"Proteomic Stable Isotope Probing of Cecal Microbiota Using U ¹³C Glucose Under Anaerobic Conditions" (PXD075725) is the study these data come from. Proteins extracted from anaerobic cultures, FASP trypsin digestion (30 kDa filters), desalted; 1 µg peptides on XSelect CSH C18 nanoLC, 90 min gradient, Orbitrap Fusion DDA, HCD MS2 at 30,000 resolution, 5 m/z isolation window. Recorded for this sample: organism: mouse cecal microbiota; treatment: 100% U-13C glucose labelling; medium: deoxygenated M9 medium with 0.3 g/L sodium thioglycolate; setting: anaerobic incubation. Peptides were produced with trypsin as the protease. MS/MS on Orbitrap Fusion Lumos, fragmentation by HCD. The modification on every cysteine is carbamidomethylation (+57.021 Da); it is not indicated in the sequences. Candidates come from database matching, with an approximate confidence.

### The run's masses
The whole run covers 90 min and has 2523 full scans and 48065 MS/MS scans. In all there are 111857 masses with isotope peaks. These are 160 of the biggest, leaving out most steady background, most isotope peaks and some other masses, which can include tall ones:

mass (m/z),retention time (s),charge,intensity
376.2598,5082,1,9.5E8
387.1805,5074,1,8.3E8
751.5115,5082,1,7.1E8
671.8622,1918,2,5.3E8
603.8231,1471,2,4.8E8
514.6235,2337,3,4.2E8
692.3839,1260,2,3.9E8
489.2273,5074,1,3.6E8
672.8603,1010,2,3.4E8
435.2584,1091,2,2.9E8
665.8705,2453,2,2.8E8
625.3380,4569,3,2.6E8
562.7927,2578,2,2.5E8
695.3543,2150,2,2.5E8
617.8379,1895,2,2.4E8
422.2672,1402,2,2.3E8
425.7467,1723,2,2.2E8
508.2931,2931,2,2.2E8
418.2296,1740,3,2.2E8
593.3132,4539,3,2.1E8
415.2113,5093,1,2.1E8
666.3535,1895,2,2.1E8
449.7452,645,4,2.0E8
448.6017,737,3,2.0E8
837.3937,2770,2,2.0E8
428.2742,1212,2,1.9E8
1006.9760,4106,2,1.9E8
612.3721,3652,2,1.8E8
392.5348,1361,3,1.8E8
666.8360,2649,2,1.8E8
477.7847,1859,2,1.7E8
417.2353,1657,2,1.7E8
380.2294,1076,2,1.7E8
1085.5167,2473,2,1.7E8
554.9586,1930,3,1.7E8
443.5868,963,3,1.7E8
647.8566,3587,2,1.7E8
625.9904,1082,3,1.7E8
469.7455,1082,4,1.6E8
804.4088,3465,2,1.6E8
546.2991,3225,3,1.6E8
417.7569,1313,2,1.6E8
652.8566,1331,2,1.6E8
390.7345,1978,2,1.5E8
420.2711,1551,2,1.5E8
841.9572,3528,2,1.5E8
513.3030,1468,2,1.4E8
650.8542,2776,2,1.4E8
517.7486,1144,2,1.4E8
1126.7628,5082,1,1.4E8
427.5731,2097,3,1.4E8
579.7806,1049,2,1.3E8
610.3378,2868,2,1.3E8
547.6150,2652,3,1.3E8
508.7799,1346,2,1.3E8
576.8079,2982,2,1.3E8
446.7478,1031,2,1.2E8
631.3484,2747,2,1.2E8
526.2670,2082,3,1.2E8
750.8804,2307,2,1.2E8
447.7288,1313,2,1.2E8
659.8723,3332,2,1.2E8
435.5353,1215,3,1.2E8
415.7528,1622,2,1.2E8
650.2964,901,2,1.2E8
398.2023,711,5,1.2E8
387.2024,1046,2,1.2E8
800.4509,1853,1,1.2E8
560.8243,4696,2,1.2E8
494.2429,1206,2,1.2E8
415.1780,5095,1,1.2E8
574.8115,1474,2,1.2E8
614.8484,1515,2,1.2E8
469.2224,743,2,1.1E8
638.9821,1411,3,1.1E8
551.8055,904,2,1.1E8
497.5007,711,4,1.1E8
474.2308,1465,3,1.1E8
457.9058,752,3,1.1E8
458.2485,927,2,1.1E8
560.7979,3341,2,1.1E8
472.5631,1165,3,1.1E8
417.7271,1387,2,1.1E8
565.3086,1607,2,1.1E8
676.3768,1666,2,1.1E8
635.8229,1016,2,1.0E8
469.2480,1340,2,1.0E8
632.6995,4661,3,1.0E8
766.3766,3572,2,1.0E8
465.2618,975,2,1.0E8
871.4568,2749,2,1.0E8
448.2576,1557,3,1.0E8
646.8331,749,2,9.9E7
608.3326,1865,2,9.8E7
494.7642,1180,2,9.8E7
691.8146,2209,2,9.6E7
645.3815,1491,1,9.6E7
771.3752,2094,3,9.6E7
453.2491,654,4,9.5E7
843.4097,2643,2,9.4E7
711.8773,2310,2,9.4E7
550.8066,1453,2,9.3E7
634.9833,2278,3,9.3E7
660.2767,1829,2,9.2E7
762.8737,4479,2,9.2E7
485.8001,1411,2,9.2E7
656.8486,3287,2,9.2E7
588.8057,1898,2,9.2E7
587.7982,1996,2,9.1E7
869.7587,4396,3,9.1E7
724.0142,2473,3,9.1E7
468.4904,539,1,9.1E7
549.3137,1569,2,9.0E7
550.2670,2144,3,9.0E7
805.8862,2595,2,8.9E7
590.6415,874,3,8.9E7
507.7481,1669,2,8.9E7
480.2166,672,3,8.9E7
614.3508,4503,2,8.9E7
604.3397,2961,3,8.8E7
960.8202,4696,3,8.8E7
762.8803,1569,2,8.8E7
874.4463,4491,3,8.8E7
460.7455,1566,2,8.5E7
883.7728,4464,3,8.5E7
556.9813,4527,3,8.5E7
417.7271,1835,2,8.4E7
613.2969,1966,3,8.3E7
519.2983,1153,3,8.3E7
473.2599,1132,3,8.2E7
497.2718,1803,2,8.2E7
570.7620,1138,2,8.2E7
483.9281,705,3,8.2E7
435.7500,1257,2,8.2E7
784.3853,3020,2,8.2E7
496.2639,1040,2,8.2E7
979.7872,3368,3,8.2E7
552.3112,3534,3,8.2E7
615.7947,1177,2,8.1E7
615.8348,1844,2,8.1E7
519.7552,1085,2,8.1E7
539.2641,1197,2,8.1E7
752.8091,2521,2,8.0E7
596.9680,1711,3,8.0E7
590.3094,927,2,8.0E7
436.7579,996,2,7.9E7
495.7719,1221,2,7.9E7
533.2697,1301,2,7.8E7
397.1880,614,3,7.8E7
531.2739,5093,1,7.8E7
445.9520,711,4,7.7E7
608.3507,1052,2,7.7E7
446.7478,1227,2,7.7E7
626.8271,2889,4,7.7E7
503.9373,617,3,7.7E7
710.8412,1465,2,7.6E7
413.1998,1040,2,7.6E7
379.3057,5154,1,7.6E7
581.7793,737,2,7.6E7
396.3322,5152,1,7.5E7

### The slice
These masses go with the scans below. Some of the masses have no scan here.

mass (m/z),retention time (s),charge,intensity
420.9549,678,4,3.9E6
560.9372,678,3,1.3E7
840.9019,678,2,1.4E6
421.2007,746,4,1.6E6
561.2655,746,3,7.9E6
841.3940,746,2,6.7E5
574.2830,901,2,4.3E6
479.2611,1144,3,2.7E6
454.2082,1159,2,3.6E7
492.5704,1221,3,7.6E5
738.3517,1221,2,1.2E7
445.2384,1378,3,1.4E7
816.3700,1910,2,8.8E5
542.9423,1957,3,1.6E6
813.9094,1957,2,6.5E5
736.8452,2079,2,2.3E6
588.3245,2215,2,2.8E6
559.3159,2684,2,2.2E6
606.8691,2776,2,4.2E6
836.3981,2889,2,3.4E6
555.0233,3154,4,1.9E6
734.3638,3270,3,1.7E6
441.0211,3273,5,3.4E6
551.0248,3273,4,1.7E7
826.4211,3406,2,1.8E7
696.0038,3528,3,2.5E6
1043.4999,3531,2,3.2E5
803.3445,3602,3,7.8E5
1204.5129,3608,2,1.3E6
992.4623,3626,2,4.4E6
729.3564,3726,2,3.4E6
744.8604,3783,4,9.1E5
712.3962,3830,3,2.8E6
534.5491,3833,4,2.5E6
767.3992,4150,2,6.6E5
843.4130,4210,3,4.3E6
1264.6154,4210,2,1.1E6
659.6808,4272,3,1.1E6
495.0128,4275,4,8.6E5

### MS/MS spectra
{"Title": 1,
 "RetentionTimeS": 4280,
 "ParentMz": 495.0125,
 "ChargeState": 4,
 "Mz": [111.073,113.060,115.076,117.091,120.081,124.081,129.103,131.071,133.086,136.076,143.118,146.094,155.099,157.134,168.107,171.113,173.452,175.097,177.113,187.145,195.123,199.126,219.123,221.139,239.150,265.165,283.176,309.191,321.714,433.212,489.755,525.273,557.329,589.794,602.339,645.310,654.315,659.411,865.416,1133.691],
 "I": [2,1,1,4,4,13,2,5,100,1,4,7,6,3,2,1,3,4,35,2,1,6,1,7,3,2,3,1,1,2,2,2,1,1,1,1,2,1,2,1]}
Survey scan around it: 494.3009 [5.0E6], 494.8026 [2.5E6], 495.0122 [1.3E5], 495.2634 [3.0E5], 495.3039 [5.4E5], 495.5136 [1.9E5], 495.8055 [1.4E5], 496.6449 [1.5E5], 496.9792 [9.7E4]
Leading candidate: IKLDSIEEAIDDFRQGK 90%
Labelled peaks: 120.08 = imm. F; 129.10 = y1-H2O; 433.21 = y7^2; 489.76 = y8^2; 525.27 = y9^2; 557.33 = b5; 589.79 = y10^2; 645.31 = y11-H2O^2; 654.32 = y11^2; 865.42 = y7

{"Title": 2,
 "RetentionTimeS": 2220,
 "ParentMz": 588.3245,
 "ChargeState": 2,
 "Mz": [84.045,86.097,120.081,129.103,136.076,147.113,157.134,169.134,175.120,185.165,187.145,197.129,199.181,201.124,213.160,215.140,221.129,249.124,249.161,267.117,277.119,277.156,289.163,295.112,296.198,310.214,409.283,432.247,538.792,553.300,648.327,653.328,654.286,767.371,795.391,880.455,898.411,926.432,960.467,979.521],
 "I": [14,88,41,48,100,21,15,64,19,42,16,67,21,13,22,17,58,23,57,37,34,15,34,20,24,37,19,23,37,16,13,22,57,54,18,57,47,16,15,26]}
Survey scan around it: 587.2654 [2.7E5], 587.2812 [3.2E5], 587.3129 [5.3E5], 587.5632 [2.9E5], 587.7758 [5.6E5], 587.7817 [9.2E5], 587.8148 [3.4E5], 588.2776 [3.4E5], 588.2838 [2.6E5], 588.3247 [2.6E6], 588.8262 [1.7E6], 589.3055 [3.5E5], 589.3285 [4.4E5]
Leading candidate: VPVLISYDNR 99%
Labelled peaks: 86.10 = imm. L/I; 136.08 = imm. Y; 169.13 = a2; 175.12 = y1; 185.17 = internal VL-CO; 197.13 = b2; 201.12 = internal IS; 213.16 = internal VL; 289.16 = y2; 296.20 = b3; 310.21 = internal PVL; 409.28 = b4; 538.79 = y9^2; 654.29 = y5; 767.37 = y6; 880.46 = y7; 979.52 = y8

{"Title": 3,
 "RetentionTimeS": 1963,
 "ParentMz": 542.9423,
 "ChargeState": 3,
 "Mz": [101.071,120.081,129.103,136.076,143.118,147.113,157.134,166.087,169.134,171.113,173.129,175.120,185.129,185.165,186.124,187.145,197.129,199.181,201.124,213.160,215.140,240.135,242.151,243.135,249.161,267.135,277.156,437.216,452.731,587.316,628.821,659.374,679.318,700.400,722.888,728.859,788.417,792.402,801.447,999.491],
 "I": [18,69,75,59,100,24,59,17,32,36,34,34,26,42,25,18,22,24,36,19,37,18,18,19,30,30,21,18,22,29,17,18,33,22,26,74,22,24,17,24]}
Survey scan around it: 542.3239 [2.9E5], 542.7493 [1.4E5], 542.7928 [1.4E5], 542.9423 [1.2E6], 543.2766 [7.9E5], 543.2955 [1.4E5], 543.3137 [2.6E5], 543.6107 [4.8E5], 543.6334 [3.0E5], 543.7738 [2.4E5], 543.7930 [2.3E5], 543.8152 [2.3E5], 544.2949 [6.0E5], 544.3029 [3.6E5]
Leading candidate: AVAEEKGYQTIFDR 90%
Labelled peaks: 101.07 = imm. Q; 120.08 = imm. F; 136.08 = imm. Y; 143.12 = a2; 171.11 = b2; 175.12 = y1; 242.15 = b3; 437.22 = y3; 628.82 = y10^2; 728.86 = y12^2; 999.49 = y8

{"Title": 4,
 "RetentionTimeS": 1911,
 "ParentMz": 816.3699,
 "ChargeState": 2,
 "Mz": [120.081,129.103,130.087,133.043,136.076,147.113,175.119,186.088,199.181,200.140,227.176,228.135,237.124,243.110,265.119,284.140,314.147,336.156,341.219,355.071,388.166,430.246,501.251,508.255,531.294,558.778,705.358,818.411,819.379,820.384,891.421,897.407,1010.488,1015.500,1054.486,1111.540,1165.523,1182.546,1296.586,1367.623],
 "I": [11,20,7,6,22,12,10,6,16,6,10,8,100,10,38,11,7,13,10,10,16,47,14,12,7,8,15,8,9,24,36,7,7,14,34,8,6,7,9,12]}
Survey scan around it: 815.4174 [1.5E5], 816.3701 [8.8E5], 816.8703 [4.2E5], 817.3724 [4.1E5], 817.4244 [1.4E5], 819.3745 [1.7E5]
Leading candidate: TYANQYADSSTPWK 99%
Labelled peaks: 129.10 = y1-H2O; 130.09 = y1-NH3; 136.08 = imm. Y; 147.11 = y1; 186.09 = internal AN; 237.12 = a2; 243.11 = internal NQ; 265.12 = b2; 284.14 = internal PW; 314.15 = internal ANQ; 336.16 = b3; 430.25 = y3; 531.29 = y4; 705.36 = y6; 820.38 = y7; 891.42 = y8; 1054.49 = y9; 1165.52 = y10-NH3; 1182.55 = y10; 1296.59 = y11; 1367.62 = y12

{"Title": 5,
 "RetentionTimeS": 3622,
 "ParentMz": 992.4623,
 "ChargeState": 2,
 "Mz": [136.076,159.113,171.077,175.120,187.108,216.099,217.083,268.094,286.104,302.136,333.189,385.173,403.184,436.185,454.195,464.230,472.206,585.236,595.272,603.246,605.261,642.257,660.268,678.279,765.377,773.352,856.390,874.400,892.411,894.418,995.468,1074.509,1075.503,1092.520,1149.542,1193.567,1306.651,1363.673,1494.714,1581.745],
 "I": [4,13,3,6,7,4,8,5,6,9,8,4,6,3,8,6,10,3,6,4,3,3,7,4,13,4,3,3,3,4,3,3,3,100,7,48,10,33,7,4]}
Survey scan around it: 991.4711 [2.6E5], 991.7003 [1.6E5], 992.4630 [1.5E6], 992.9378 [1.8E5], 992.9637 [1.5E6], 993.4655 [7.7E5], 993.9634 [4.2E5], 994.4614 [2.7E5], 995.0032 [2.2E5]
Leading candidate: SVDTSMGLTPTEGLMMGTR 99%
Labelled peaks: 159.11 = a2; 175.12 = y1; 187.11 = b2; 217.08 = internal DT; 302.14 = b3; 333.19 = y3; 385.17 = b4-H2O; 403.18 = b4; 464.23 = y4; 472.21 = b5-H2O; 595.27 = y5; 603.25 = b6-H2O; 660.27 = b7-H2O; 678.28 = b7; 765.38 = y7; 773.35 = b8-H2O; 874.40 = b9-H2O; 892.41 = b9; 894.42 = y8; 995.47 = y9; 1074.51 = y10-H2O; 1075.50 = y10-NH3; 1092.52 = y10; 1193.57 = y11; 1306.65 = y12; 1363.67 = y13; 1494.71 = y14; 1581.75 = y15

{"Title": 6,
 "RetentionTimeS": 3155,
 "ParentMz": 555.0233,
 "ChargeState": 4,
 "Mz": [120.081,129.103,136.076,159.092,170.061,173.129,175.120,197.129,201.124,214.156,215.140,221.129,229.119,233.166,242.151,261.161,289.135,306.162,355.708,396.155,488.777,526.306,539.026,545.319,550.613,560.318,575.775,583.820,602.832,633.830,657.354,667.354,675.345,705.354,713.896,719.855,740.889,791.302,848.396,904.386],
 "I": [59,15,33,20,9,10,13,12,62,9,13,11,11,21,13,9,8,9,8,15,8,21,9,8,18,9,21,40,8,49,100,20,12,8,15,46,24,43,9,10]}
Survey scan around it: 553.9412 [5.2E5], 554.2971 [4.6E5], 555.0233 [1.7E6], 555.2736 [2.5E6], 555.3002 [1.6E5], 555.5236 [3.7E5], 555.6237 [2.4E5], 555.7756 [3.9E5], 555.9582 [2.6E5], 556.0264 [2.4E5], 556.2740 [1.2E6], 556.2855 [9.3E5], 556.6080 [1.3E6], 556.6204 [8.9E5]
Leading candidate: M[Oxidation]ERDNEIFDIIDREHLR 90%
Labelled peaks: 120.08 = imm. F; 175.12 = y1; 355.71 = y5^2; 396.16 = b6^2; 526.31 = y8^2; 539.03 = p-CH4SO^4; 583.82 = y9^2; 657.35 = y10^2; 713.90 = y11^2; 791.30 = b6; 904.39 = b7

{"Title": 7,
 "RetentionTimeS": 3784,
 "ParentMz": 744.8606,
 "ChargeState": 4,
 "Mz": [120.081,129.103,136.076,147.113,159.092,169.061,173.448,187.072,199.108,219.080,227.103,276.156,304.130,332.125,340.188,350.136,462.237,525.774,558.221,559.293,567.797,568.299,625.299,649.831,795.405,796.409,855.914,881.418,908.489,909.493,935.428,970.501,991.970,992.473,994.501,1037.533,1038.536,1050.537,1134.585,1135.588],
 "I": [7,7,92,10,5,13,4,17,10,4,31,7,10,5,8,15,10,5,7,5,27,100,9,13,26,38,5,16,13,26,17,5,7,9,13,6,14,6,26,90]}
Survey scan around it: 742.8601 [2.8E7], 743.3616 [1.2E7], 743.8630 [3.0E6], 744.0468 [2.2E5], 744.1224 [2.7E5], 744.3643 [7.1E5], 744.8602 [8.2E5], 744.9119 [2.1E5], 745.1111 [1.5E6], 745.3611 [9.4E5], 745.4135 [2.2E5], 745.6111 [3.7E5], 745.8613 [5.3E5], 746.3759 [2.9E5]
Leading candidate: FREVYGEIICDGNHVHPAAINDFFR 60%; else anything else 40%
Labelled peaks: 120.08 = imm. F; 136.08 = imm. Y; 332.13 = internal YGE-H2O; 350.14 = internal YGE; 525.77 = y9^2; 881.42 = b7; 935.43 = y16^2; 991.97 = y17^2; 992.47 = y17^2 isotope; 994.50 = b8; 1050.54 = y9

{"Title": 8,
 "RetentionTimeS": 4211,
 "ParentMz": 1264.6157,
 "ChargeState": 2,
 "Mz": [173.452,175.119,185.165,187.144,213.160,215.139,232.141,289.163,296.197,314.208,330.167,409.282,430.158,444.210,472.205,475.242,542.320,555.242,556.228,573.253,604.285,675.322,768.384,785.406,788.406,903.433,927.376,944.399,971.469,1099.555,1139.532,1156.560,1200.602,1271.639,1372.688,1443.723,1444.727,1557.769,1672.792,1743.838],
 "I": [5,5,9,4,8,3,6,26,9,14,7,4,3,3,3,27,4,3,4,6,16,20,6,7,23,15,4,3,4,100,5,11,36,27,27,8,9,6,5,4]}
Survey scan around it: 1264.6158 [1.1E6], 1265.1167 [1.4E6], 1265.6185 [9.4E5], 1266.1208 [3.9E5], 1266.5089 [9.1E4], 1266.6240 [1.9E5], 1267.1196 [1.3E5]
Leading candidate: LVTLDNEADNATATPVDLAEWGGR 99%
Labelled peaks: 175.12 = y1; 185.17 = a2; 187.14 = internal TL-CO; 213.16 = b2; 215.14 = internal TL; 232.14 = y2; 289.16 = y3; 296.20 = b3-H2O; 314.21 = b3; 330.17 = internal TLD; 409.28 = b4-H2O; 430.16 = internal DNEA; 444.21 = internal TLDN; 472.21 = internal LDNE; 475.24 = y4; 542.32 = b5; 604.29 = y5; 675.32 = y6; 768.38 = b7-NH3; 785.41 = b7; 788.41 = y7; 903.43 = y8; 971.47 = b9; 1099.56 = y10; 1139.53 = b11-NH3; 1156.56 = b11; 1200.60 = y11; 1271.64 = y12; 1372.69 = y13; 1443.72 = y14; 1444.73 = y14 isotope; 1557.77 = y15; 1672.79 = y16; 1743.84 = y17

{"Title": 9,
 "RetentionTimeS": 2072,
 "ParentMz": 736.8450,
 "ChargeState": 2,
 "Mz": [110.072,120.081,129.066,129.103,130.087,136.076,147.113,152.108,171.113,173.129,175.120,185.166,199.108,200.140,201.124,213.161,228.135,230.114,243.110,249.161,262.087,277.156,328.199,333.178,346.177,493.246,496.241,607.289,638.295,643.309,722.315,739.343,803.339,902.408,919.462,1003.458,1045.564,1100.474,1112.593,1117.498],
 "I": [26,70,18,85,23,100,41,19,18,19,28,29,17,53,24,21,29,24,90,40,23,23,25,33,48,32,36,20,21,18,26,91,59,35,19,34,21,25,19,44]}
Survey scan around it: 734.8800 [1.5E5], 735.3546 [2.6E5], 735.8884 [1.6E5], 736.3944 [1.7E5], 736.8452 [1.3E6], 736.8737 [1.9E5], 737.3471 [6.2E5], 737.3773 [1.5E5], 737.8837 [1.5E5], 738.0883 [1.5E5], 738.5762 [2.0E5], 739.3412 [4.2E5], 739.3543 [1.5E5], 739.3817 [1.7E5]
Leading candidate: AGNLNTVCFYGEK 99%
Labelled peaks: 120.08 = imm. F; 129.07 = b2; 129.10 = y1-H2O; 130.09 = y1-NH3; 136.08 = imm. Y; 147.11 = y1; 173.13 = internal TV-CO; 200.14 = internal NL-CO; 201.12 = internal TV; 228.14 = internal NL; 243.11 = b3; 333.18 = y3; 496.24 = y4; 607.29 = y10-NH3^2; 643.31 = y5; 803.34 = y6; 902.41 = y7; 1003.46 = y8; 1100.47 = y9-NH3; 1117.50 = y9

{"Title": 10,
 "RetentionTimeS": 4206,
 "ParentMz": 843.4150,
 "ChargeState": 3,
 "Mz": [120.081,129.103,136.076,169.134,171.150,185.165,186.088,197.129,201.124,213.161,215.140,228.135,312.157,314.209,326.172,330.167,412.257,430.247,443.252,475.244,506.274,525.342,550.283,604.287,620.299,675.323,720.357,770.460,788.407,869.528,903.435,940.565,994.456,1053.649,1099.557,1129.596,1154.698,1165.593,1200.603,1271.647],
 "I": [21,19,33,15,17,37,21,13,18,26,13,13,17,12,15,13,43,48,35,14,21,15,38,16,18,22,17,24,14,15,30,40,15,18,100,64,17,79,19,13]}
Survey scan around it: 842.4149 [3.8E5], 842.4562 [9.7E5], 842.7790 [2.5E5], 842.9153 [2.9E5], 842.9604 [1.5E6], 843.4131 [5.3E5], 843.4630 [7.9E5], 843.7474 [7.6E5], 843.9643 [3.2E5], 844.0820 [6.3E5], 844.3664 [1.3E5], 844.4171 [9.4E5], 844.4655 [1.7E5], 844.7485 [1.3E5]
Same neutral mass as scan 8, in a different charge state and at about the same time. The peaks in common include that scan's y4, y5, y6, y7, y8, y10, y11 and y12.
Leading candidate: LVTLDNEADNATATPVDLAEWGGR 90%
Labelled peaks: 185.17 = a2; 213.16 = b2; 312.16 = internal PVD; 314.21 = b3; 330.17 = internal TLD; 475.24 = y4; 550.28 = y10^2; 604.29 = y5; 675.32 = y6; 788.41 = y7; 903.44 = y8; 1099.56 = y10; 1200.60 = y11; 1271.65 = y12
Further peaks fit a co-eluting peptide: ANSADATIAVLQVPWK (2+), giving 186.09 = b2; 430.25 = y3; 770.46 = y6; 869.53 = y7; 940.57 = y8; 1053.65 = y9; 1154.70 = y10

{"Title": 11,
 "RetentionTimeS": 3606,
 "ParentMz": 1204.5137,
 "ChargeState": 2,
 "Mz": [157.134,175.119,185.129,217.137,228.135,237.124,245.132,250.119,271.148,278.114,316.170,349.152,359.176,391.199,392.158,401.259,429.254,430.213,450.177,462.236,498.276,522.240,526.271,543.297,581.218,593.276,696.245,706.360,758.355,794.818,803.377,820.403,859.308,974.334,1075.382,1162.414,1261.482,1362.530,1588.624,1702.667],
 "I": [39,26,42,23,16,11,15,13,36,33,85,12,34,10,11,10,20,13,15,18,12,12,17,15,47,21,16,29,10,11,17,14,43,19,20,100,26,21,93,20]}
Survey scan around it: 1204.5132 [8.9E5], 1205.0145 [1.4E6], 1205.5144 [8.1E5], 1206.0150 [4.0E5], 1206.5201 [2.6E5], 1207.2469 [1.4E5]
Leading candidate: AIMINYNPETVSTDYDMCDR 99%
Labelled peaks: 157.13 = a2; 175.12 = y1; 185.13 = b2; 217.14 = internal IM-CO; 228.14 = internal IN; 245.13 = internal IM; 250.12 = internal NY-CO; 278.11 = internal NY; 316.17 = b3; 359.18 = internal MIN; 391.20 = internal INY; 392.16 = internal NYN; 401.26 = a4; 429.25 = b4; 450.18 = y3; 522.24 = internal MINY; 526.27 = b5-NH3; 543.30 = b5; 581.22 = y4; 696.25 = y5; 706.36 = b6; 794.82 = y13^2; 803.38 = b7-NH3; 820.40 = b7; 859.31 = y6; 974.33 = y7; 1075.38 = y8; 1162.41 = y9; 1261.48 = y10; 1362.53 = y11; 1588.62 = y13; 1702.67 = y14

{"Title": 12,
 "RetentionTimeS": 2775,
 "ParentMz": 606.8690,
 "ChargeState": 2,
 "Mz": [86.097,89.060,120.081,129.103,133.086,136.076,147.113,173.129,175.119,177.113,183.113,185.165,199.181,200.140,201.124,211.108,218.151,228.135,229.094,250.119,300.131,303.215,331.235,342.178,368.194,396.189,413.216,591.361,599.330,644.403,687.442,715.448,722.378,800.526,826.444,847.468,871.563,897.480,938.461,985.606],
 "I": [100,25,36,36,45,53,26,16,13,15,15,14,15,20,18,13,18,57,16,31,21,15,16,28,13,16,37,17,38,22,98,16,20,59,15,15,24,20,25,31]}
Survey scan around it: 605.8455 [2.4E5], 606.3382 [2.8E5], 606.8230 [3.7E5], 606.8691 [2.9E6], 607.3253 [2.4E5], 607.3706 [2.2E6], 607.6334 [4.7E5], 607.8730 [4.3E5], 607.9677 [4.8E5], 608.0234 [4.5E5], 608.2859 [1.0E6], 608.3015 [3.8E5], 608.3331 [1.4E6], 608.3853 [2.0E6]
Leading candidate: INNAIGSVLLAK 99%
Labelled peaks: 86.10 = imm. L/I; 129.10 = y1-H2O; 147.11 = y1; 200.14 = a2; 201.12 = y2-NH3; 211.11 = b2-NH3; 218.15 = y2; 228.14 = b2; 229.09 = internal NN; 300.13 = internal NNA; 331.24 = y3; 342.18 = b3; 396.19 = b4-NH3; 413.22 = b4; 687.44 = y7; 800.53 = y8; 871.56 = y9; 985.61 = y10

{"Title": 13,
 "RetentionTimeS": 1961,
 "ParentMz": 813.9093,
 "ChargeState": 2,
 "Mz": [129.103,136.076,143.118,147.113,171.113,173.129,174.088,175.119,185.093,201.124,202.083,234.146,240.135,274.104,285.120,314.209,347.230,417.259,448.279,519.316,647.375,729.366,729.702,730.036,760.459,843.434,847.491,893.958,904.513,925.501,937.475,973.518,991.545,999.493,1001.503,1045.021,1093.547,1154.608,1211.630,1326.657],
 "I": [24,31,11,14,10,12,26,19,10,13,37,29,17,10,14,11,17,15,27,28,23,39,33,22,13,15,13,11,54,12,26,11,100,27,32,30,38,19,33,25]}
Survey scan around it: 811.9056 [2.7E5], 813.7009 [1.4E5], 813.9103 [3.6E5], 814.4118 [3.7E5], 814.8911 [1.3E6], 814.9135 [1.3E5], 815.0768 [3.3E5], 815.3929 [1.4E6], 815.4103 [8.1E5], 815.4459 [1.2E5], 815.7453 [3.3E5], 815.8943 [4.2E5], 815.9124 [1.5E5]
The same neutral mass as scan 3, at another charge and at about the same time. Recurring here: scan 3's b2, y1 and y8.
Leading candidate: AVAEEKGYQTIFDR 60%; else anything else 40%
Labelled peaks: 136.08 = imm. Y; 143.12 = a2; 171.11 = b2; 175.12 = y1; 999.49 = y8
Further peaks fit a co-eluting peptide: NSTDGYSGSIQATLSK (2+), giving 147.11 = y1; 202.08 = b2; 234.15 = y2; 347.23 = y3; 448.28 = y4; 519.32 = y5; 647.38 = y6; 760.46 = y7; 847.49 = y8; 904.51 = y9; 991.55 = y10; 1154.61 = y11; 1211.63 = y12; 1326.66 = y13

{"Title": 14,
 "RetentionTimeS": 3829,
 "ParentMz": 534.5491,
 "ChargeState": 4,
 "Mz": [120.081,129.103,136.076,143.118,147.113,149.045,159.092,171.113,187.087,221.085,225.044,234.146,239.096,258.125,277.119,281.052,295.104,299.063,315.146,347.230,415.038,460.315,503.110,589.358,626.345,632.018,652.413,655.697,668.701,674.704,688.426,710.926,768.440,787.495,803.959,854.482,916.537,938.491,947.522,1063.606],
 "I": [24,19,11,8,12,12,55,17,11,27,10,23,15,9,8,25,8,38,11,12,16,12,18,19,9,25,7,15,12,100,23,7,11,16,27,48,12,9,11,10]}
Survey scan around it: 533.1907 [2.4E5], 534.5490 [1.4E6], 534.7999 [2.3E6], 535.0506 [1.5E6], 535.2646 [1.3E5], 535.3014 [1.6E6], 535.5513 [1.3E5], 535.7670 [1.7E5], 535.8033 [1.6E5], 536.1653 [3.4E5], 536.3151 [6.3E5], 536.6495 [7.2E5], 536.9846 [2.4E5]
Leading candidate: IGAWTADKTKFEVVEILSK 99%
Labelled peaks: 120.08 = imm. F; 129.10 = y1-H2O; 143.12 = a2; 147.11 = y1; 159.09 = imm. W; 171.11 = b2; 234.15 = y2; 258.13 = internal AW; 277.12 = internal FE; 315.15 = internal GAW; 347.23 = y3; 460.32 = y4; 589.36 = y5; 632.02 = y16^3; 655.70 = y17^3; 674.70 = y18^3; 688.43 = y6; 710.93 = y12^2; 768.44 = y13^2; 787.50 = y7; 803.96 = y14^2; 854.48 = y15^2; 916.54 = y8; 947.52 = y16^2; 1063.61 = y9

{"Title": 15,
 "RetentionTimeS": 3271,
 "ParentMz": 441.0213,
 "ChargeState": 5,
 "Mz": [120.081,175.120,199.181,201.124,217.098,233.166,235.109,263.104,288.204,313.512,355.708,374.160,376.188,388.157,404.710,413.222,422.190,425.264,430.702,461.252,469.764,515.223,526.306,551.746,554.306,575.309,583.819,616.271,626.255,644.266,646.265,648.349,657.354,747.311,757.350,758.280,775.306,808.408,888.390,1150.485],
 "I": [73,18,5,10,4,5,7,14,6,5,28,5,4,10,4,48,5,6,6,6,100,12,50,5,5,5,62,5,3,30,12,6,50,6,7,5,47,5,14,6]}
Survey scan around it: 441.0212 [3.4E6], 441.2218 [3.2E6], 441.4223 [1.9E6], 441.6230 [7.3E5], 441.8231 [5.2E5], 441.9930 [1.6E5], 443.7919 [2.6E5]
Against scan 6, this peptide measures about 15.99 Da lighter. Recurring here: that scan's y1, y5^2, y8^2, y9^2 and y10^2. Shifted by that mass, divided by the ion's charge: scan 6's b6 to 775.31, b6^2 to 388.16, b7 to 888.39.
Leading candidate: MERDNEIFDIIDREHLR 99%
Labelled peaks: 120.08 = imm. F; 175.12 = y1; 235.11 = internal FD-CO; 263.10 = internal FD; 288.20 = y2; 313.51 = y7^3; 355.71 = y5^2; 376.19 = internal IFD; 388.16 = b6^2; 404.71 = y6-NH3^2; 413.22 = y6^2; 425.26 = y3; 461.25 = y7-NH3^2; 469.76 = y7^2; 515.22 = internal ERDN; 526.31 = y8^2; 554.31 = y4; 575.31 = y9-NH3^2; 583.82 = y9^2; 646.27 = b5; 648.35 = y10-H2O^2; 657.35 = y10^2; 747.31 = a6; 758.28 = b6-NH3; 775.31 = b6; 808.41 = y6-NH3; 888.39 = b7; 1150.49 = b9

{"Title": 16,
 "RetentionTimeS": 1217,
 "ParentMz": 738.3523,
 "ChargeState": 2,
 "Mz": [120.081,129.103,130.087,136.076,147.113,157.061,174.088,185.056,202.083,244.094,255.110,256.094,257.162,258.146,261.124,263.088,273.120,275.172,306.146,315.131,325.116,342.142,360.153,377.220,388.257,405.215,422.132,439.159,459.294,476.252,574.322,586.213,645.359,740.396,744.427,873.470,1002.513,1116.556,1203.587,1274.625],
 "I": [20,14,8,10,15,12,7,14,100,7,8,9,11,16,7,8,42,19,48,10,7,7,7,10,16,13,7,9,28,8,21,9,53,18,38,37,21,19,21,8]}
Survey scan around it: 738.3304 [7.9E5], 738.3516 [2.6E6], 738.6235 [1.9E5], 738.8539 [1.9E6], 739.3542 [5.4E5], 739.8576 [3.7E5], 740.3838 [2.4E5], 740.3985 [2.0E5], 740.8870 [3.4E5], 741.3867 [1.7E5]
Leading candidate: SNASNEEVADALQK 99%
Labelled peaks: 129.10 = y1-H2O; 130.09 = y1-NH3; 147.11 = y1; 174.09 = a2; 185.06 = b2-NH3; 202.08 = b2; 244.09 = internal NE; 255.11 = b3-H2O; 256.09 = b3-NH3; 257.16 = y2-H2O; 258.15 = y2-NH3; 273.12 = b3; 275.17 = y2; 342.14 = b4-H2O; 360.15 = b4; 388.26 = y3; 459.29 = y4; 574.32 = y5; 586.21 = b6-NH3; 645.36 = y6; 744.43 = y7; 873.47 = y8; 1002.51 = y9; 1116.56 = y10; 1203.59 = y11; 1274.63 = y12

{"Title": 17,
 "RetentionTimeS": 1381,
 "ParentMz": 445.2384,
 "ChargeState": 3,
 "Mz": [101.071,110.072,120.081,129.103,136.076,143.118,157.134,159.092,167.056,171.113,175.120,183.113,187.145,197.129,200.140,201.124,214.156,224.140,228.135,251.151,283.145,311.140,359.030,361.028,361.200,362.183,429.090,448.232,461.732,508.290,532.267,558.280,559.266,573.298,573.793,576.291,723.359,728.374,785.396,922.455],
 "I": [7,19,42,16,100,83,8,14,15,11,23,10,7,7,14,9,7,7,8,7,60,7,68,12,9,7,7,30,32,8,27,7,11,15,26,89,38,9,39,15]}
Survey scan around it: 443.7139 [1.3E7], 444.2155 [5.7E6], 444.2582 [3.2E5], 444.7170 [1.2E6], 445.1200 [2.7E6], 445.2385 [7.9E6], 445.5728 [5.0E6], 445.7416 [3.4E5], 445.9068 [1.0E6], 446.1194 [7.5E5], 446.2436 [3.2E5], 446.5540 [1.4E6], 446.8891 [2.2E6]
Leading candidate: no reliable match

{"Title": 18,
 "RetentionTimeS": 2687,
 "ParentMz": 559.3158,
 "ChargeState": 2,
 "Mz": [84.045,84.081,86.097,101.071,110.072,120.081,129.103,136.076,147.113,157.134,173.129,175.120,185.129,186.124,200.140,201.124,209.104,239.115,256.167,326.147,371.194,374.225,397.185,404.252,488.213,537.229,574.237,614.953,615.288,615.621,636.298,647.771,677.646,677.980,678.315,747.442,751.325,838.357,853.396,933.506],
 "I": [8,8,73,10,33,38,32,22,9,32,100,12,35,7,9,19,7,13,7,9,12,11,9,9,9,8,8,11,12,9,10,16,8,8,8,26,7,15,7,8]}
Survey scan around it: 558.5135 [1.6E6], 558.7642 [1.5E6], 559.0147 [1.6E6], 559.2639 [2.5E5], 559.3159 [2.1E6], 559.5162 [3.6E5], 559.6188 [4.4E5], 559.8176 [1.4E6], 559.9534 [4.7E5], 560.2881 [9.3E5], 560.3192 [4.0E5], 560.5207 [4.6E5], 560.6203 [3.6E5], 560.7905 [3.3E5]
Leading candidate: IAADPFVGKLS 65%; else anything else 35%
Labelled peaks: 84.08 = imm. K-NH3; 86.10 = imm. L/I; 120.08 = imm. F; 157.13 = a2; 185.13 = b2; 201.12 = y2-H2O; 256.17 = b3; 371.19 = b4; 374.23 = y7^2; 404.25 = y4; 747.44 = y7; 933.51 = y9

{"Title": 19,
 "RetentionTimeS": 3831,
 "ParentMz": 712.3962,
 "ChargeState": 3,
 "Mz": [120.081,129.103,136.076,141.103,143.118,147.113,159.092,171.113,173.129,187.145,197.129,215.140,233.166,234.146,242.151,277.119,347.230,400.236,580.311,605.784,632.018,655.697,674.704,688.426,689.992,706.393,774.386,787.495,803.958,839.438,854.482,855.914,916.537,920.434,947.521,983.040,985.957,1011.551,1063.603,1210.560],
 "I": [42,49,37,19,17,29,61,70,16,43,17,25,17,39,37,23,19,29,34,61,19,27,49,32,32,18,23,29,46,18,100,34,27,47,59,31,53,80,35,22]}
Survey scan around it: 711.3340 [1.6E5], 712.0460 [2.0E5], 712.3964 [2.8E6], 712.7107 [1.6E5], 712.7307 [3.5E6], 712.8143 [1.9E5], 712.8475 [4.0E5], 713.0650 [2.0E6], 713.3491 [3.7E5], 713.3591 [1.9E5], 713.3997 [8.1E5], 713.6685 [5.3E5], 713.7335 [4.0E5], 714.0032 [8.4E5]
The same neutral mass as scan 14, at another charge and at about the same time. Shared peaks include that scan's y8, y9, y14^2, y15^2, y16^2, y16^3, y17^3 and y18^3.
Leading candidate: IGAWTADKTKFEVVEILSK 99%
Labelled peaks: 120.08 = imm. F; 129.10 = y1-H2O; 143.12 = a2; 147.11 = y1; 159.09 = imm. W; 171.11 = b2; 234.15 = y2; 242.15 = b3; 277.12 = internal FE; 347.23 = y3; 632.02 = y16^3; 655.70 = y17^3; 674.70 = y18^3; 688.43 = y6; 706.39 = p-H2O^3; 787.50 = y7; 803.96 = y14^2; 854.48 = y15^2; 916.54 = y8; 947.52 = y16^2; 983.04 = y17^2; 1011.55 = y18^2; 1063.60 = y9

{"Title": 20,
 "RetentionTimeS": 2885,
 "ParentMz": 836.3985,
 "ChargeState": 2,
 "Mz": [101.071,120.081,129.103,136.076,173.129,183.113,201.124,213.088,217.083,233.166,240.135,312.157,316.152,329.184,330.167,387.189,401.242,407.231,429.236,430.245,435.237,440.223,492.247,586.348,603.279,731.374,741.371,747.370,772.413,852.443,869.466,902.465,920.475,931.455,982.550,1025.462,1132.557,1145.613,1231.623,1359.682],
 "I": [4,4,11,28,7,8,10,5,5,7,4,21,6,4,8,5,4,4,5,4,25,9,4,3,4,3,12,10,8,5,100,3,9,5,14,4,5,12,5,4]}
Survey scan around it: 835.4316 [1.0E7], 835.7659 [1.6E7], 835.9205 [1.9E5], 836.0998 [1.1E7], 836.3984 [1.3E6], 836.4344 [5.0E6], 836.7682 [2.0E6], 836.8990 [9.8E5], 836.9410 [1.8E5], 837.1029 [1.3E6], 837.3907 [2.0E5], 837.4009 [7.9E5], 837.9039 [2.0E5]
Leading candidate: IFSAEVYDPENPYK 55%; else anything else 45%
Labelled peaks: 120.08 = imm. F; 129.10 = y1-H2O; 136.08 = imm. Y; 233.17 = a2; 407.23 = y3; 747.37 = y6; 1025.46 = y8
Further peaks fit a co-eluting peptide: ISEVAEKYPDVQYLPGERPWK (3+), giving 201.12 = b2; 330.17 = b3; 429.24 = b4; 430.25 = y3; 586.35 = y4; 772.41 = y6; 869.47 = y7; 920.48 = b8; 982.55 = y8; 1132.56 = b10; 1145.61 = y9; 1231.62 = b11; 1359.68 = b12

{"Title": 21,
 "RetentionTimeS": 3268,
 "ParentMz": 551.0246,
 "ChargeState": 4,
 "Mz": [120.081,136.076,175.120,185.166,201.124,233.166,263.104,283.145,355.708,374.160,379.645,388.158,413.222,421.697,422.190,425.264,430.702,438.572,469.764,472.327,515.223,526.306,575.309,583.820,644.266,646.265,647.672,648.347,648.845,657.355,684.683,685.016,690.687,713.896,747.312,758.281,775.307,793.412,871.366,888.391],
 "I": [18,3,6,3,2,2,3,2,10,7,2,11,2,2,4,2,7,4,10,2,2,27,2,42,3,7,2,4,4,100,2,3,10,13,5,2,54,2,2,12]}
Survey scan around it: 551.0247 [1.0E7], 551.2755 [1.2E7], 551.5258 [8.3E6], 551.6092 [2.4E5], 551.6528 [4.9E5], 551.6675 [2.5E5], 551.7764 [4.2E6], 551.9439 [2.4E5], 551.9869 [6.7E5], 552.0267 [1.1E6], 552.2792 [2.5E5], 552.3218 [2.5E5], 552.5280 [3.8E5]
The same neutral mass as scan 15, at another charge and at about the same time. Shared peaks include that scan's y1, y3, y5^2, y6^2, y7^2, y8^2, y9^2 and y10^2.
Leading candidate: MERDNEIFDIIDREHLR 99%
Labelled peaks: 120.08 = imm. F; 175.12 = y1; 263.10 = internal FD; 355.71 = y5^2; 379.65 = b6-NH3^2; 388.16 = b6^2; 413.22 = y6^2; 425.26 = y3; 438.57 = y10^3; 469.76 = y7^2; 515.22 = internal ERDN; 526.31 = y8^2; 575.31 = y9-NH3^2; 583.82 = y9^2; 646.27 = b5; 647.67 = y15^3; 648.35 = y10-H2O^2; 648.85 = y10-NH3^2; 657.36 = y10^2; 690.69 = y16^3; 713.90 = y11^2; 747.31 = a6; 758.28 = b6-NH3; 775.31 = b6; 871.37 = b7-NH3; 888.39 = b7

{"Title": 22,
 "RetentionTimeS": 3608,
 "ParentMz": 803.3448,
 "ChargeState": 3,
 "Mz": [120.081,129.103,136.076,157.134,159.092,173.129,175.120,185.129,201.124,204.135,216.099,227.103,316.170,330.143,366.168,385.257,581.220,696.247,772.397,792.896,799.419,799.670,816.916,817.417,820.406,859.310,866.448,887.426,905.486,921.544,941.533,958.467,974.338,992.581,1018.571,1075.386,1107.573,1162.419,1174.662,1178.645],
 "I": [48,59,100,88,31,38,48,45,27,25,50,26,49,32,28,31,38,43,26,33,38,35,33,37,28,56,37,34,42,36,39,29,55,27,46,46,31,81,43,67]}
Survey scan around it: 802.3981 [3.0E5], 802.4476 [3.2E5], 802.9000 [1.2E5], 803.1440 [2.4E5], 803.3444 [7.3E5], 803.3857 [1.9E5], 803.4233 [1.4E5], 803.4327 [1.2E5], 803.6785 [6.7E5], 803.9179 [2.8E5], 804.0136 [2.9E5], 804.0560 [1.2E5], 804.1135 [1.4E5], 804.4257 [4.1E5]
The same neutral mass as scan 11, at another charge and at about the same time. The peaks in common include that scan's b7, y1, y4, y5, y6, y7, y8 and y9.
Leading candidate: AIMINYNPETVSTDYDMCDR 99%
Labelled peaks: 136.08 = imm. Y; 157.13 = a2; 175.12 = y1; 185.13 = b2; 316.17 = b3; 581.22 = y4; 696.25 = y5; 820.41 = b7; 859.31 = y6; 974.34 = y7; 1075.39 = y8; 1162.42 = y9
Further peaks fit a co-eluting peptide: TNNVDAAAYVGTVIAK (2+), giving 216.10 = b2; 330.14 = b3; 921.54 = y9; 992.58 = y10; 1178.65 = y12

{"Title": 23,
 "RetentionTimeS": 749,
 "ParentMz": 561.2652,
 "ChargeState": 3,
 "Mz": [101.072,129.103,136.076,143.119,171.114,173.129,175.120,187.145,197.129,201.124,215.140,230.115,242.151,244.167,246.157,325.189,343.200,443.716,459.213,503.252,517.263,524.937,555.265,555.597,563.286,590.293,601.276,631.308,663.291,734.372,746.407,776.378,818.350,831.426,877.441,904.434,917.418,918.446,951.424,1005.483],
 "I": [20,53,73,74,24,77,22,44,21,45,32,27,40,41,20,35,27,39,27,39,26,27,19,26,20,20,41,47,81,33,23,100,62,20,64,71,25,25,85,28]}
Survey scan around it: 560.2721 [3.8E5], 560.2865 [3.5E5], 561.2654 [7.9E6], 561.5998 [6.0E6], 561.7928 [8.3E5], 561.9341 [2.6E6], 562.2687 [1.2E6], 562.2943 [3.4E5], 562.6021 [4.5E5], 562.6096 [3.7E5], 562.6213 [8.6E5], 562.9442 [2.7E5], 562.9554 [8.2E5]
Leading candidate: DGKYHYSSLNN[Deamidated]GTPK 85%; else anything else 15%
Labelled peaks: 129.10 = y1-H2O; 136.08 = imm. Y; 244.17 = y2; 517.26 = y5; 555.27 = p-H2O^3; 555.60 = p-NH3^3; 601.28 = b5; 631.31 = y6; 831.43 = y8

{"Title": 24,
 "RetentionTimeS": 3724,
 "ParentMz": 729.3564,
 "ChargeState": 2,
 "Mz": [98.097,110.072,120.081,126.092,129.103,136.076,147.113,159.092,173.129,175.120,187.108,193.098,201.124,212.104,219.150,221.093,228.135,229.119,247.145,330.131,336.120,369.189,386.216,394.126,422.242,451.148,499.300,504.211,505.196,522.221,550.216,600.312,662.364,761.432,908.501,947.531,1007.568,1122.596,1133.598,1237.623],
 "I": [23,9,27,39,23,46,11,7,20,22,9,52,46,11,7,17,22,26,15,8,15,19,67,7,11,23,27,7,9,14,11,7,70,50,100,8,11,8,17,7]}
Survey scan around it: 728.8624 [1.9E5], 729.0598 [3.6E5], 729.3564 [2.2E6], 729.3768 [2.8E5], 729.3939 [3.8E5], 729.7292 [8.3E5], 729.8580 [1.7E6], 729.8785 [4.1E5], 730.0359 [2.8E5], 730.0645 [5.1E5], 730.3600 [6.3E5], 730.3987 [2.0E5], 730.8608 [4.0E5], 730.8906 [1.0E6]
Leading candidate: no confident match

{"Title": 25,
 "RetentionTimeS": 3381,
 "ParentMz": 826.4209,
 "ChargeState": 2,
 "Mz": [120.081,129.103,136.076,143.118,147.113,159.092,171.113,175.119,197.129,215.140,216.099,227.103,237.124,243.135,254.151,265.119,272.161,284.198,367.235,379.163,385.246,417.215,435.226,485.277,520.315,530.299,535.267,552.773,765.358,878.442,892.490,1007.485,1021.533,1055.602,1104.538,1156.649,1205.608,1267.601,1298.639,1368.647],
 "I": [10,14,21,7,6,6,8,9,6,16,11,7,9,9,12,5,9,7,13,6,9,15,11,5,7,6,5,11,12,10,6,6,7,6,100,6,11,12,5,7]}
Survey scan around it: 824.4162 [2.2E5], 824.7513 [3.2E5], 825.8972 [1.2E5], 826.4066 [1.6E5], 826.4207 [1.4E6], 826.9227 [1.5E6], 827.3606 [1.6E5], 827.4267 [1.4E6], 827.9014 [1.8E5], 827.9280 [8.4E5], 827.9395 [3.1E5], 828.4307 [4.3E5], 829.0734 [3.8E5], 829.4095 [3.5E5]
Leading candidate: LGITYPEITEMQTR 99%
Labelled peaks: 136.08 = imm. Y; 143.12 = a2; 171.11 = b2; 175.12 = y1; 197.13 = internal IT-H2O; 215.14 = internal IT; 227.10 = internal PE; 237.12 = internal TY-CO; 243.14 = internal EI; 254.15 = internal GIT-H2O; 265.12 = internal TY; 272.16 = internal GIT; 284.20 = b3; 367.24 = b4-H2O; 385.25 = b4; 435.23 = internal GITY; 530.30 = b5-H2O; 535.27 = y4; 552.77 = y9^2; 765.36 = y6; 878.44 = y7; 1007.49 = y8; 1104.54 = y9; 1267.60 = y10; 1368.65 = y11

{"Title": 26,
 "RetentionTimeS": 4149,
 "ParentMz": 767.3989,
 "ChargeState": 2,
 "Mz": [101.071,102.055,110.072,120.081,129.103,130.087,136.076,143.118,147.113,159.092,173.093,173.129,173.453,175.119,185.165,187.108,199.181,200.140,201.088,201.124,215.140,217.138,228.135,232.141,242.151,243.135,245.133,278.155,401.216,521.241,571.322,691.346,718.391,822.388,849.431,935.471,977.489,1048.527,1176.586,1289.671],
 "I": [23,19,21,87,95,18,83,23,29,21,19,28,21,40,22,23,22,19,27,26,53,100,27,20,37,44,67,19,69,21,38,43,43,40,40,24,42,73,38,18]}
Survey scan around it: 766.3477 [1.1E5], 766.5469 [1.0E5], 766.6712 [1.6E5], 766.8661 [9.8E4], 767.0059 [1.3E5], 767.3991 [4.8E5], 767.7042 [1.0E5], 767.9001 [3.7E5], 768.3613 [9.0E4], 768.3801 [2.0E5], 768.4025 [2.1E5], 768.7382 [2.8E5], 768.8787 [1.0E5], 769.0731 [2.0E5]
Leading candidate: MLLQAQMFGLPER 99%
Labelled peaks: 101.07 = imm. Q; 102.06 = imm. E; 120.08 = imm. F; 175.12 = y1; 217.14 = a2; 242.15 = internal LQ; 245.13 = b2; 401.22 = y3; 571.32 = y5; 718.39 = y6; 849.43 = y7; 977.49 = y8; 1048.53 = y9; 1176.59 = y10; 1289.67 = y11

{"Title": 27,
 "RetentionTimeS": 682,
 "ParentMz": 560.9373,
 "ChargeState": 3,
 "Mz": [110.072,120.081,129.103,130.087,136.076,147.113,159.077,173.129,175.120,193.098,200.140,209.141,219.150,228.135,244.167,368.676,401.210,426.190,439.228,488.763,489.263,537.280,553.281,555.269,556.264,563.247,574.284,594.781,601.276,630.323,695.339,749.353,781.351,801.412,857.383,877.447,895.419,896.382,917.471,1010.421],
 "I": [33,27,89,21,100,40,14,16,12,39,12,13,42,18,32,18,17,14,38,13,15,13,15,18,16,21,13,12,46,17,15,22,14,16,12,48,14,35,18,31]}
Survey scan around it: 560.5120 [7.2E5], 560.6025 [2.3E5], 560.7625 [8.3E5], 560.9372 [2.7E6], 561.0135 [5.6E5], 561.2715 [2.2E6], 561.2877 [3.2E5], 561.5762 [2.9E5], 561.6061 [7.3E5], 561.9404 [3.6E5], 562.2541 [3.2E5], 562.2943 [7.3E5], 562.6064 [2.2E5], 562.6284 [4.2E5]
Against scan 23, the neutral mass is about 0.98 Da lighter. Shared peaks include that scan's b5 and y2. Shifted by that mass: scan 23's y6 to 630.32.
Leading candidate: DGKYHYSSLNNGTPK 90%
Labelled peaks: 110.07 = imm. H; 129.10 = y1-H2O; 130.09 = y1-NH3; 136.08 = imm. Y; 147.11 = y1; 244.17 = y2; 426.19 = b7^2; 555.27 = p-NH3^3; 601.28 = b5; 630.32 = y6; 917.47 = y9

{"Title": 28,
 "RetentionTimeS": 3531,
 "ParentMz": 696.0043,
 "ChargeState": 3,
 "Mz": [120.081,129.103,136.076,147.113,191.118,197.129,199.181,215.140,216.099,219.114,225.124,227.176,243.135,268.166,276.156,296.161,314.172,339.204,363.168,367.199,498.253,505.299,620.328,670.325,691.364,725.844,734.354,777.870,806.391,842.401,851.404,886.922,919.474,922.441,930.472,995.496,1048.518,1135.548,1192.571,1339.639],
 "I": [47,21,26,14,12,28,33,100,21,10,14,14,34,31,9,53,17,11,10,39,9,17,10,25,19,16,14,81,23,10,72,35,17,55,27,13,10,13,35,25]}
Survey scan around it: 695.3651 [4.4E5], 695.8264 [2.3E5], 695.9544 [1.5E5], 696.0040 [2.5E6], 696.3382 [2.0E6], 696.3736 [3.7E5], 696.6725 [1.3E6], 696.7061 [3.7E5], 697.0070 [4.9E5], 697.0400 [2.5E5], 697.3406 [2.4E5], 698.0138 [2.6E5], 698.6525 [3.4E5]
Leading candidate: ELAAFSQFGSELDADTKEK 99%
Labelled peaks: 120.08 = imm. F; 129.10 = y1-H2O; 147.11 = y1; 191.12 = internal AF-CO; 215.14 = a2; 216.10 = internal SQ; 219.11 = internal AF; 225.12 = b2-H2O; 243.14 = b2; 276.16 = y2; 296.16 = b3-H2O; 314.17 = b3; 363.17 = internal FSQ; 367.20 = b4-H2O; 505.30 = y4; 620.33 = y5; 670.33 = y12^2; 691.36 = y6; 725.84 = y13-NH3^2; 734.35 = y13^2; 777.87 = y14^2; 806.39 = y7; 842.40 = y15-H2O^2; 851.40 = y15^2; 886.92 = y16^2; 919.47 = y8; 922.44 = y17^2; 1048.52 = y9; 1135.55 = y10; 1192.57 = y11; 1339.64 = y12

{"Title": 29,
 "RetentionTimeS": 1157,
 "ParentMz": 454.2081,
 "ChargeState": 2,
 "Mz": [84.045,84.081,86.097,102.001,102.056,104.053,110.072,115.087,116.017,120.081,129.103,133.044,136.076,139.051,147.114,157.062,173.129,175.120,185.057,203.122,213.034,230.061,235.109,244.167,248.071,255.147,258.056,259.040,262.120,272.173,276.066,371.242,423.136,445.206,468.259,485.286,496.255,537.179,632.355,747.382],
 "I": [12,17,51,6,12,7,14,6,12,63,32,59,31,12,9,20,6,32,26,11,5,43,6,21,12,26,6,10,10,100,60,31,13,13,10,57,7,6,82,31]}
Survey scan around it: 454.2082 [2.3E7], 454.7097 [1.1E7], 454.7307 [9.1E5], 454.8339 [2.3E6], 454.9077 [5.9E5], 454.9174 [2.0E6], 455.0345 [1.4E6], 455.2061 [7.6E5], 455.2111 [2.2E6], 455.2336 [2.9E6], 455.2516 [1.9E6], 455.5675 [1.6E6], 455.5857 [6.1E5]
Leading candidate: CDFNVPR 99%
Labelled peaks: 120.08 = imm. F; 133.04 = a1; 175.12 = y1; 248.07 = a2; 255.15 = y2-NH3; 258.06 = b2-H2O; 262.12 = internal FN; 272.17 = y2; 276.07 = b2; 371.24 = y3; 423.14 = b3; 445.21 = p-H2O^2; 468.26 = y4-NH3; 485.29 = y4; 537.18 = b4; 632.36 = y5; 747.38 = y6

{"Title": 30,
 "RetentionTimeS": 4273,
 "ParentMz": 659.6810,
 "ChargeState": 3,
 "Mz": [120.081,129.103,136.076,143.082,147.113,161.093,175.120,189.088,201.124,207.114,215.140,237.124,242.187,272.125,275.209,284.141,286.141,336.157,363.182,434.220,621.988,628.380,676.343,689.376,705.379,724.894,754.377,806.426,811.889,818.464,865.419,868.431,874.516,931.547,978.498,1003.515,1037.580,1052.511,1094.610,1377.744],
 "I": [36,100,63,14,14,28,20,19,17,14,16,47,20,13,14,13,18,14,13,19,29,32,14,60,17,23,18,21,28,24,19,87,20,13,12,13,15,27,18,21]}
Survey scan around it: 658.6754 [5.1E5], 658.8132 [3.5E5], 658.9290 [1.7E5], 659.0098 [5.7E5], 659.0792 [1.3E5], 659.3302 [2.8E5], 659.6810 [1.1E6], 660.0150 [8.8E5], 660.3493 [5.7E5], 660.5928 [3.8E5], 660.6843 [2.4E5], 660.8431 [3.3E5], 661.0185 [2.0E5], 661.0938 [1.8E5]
Leading candidate: IKLDSIEEAIDDFRQGK 90%
Labelled peaks: 120.08 = imm. F; 129.10 = y1-H2O; 147.11 = y1; 242.19 = b2; 621.99 = y16^3; 754.38 = y13^2; 811.89 = y14^2; 865.42 = y7; 868.43 = y15^2; 978.50 = y8; 1094.61 = b10-H2O

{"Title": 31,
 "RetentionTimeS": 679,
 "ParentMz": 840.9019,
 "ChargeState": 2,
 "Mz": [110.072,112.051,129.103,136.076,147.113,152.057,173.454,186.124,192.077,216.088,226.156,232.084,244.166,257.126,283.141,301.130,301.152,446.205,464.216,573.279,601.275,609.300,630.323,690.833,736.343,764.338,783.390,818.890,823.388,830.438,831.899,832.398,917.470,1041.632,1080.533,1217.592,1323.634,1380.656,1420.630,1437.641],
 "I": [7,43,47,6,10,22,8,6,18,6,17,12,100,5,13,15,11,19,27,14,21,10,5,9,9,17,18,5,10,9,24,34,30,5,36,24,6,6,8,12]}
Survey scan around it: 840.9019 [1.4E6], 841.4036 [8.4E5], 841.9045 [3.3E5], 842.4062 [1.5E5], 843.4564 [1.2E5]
The same neutral mass as scan 27, in a different charge state and at about the same time. The peaks in common include scan 27's b5, y1, y2, y6 and y9.
Leading candidate: DGKYHYSSLNNGTPK 99%
Labelled peaks: 110.07 = imm. H; 129.10 = y1-H2O; 136.08 = imm. Y; 147.11 = y1; 186.12 = internal GK; 226.16 = y2-H2O; 244.17 = y2; 283.14 = b3-H2O; 301.13 = internal YH; 301.15 = b3; 446.21 = b4-H2O; 464.22 = b4; 573.28 = a5; 601.28 = b5; 609.30 = y11^2; 630.32 = y6; 690.83 = y12^2; 736.34 = a6; 764.34 = b6; 783.39 = y14^2; 830.44 = y8; 831.90 = p-H2O^2; 832.40 = p-NH3^2; 917.47 = y9; 1080.53 = y10; 1217.59 = y11; 1380.66 = y12; 1437.64 = b13

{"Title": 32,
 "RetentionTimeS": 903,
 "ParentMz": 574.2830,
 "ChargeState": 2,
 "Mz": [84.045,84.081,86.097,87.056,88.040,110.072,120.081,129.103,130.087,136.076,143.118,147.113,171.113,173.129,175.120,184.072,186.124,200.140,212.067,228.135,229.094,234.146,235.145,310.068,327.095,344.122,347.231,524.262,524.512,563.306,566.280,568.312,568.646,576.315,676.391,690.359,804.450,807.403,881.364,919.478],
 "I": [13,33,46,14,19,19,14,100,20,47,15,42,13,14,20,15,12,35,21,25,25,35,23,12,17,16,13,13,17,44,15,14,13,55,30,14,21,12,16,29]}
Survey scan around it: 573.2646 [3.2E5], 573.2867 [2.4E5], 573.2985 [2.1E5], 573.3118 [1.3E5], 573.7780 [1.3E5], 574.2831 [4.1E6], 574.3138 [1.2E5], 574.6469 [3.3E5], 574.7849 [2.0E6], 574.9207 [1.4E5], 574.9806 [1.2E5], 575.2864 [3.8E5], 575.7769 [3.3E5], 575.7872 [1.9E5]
Leading candidate: NNDQLSEISK 99%
Labelled peaks: 84.05 = imm. E-H2O; 84.08 = imm. K-NH3; 86.10 = imm. L/I; 87.06 = a1; 88.04 = imm. D; 129.10 = y1-H2O; 130.09 = y1-NH3; 147.11 = y1; 212.07 = b2-NH3; 229.09 = b2; 234.15 = y2; 327.10 = b3-NH3; 344.12 = b3; 347.23 = y3; 563.31 = y5; 676.39 = y6; 804.45 = y7; 919.48 = y8

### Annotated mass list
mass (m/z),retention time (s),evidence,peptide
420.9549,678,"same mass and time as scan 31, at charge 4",DGKYHYSSLNNGTPK
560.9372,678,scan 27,DGKYHYSSLNNGTPK
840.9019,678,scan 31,DGKYHYSSLNNGTPK
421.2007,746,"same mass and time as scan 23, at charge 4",DGKYHYSSLNN[Deamidated]GTPK
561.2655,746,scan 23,DGKYHYSSLNN[Deamidated]GTPK
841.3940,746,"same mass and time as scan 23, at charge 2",DGKYHYSSLNN[Deamidated]GTPK
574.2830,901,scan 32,NNDQLSEISK
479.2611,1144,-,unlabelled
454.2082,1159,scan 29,CDFNVPR
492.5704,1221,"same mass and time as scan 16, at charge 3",SNASNEEVADALQK
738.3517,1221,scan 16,SNASNEEVADALQK
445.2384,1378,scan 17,unlabelled
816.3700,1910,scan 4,TYANQYADSSTPWK
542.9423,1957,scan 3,AVAEEKGYQTIFDR
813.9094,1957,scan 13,AVAEEKGYQTIFDR (uncertain)
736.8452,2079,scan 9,AGNLNTVCFYGEK
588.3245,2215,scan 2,VPVLISYDNR
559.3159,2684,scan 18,IAADPFVGKLS (uncertain)
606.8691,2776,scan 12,INNAIGSVLLAK
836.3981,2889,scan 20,IFSAEVYDPENPYK (uncertain)
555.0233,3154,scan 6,M[Oxidation]ERDNEIFDIIDREHLR
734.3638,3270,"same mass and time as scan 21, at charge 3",MERDNEIFDIIDREHLR
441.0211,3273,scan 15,MERDNEIFDIIDREHLR
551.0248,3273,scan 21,MERDNEIFDIIDREHLR
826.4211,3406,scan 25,LGITYPEITEMQTR
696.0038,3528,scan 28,ELAAFSQFGSELDADTKEK
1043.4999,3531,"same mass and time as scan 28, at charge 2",ELAAFSQFGSELDADTKEK
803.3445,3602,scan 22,AIMINYNPETVSTDYDMCDR
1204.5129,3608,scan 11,AIMINYNPETVSTDYDMCDR
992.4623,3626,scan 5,SVDTSMGLTPTEGLMMGTR
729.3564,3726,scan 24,unlabelled
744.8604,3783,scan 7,FREVYGEIICDGNHVHPAAINDFFR (uncertain)
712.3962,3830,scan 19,IGAWTADKTKFEVVEILSK
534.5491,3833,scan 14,IGAWTADKTKFEVVEILSK
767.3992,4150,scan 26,MLLQAQMFGLPER
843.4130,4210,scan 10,LVTLDNEADNATATPVDLAEWGGR
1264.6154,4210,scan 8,LVTLDNEADNATATPVDLAEWGGR
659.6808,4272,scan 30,IKLDSIEEAIDDFRQGK
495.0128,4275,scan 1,IKLDSIEEAIDDFRQGK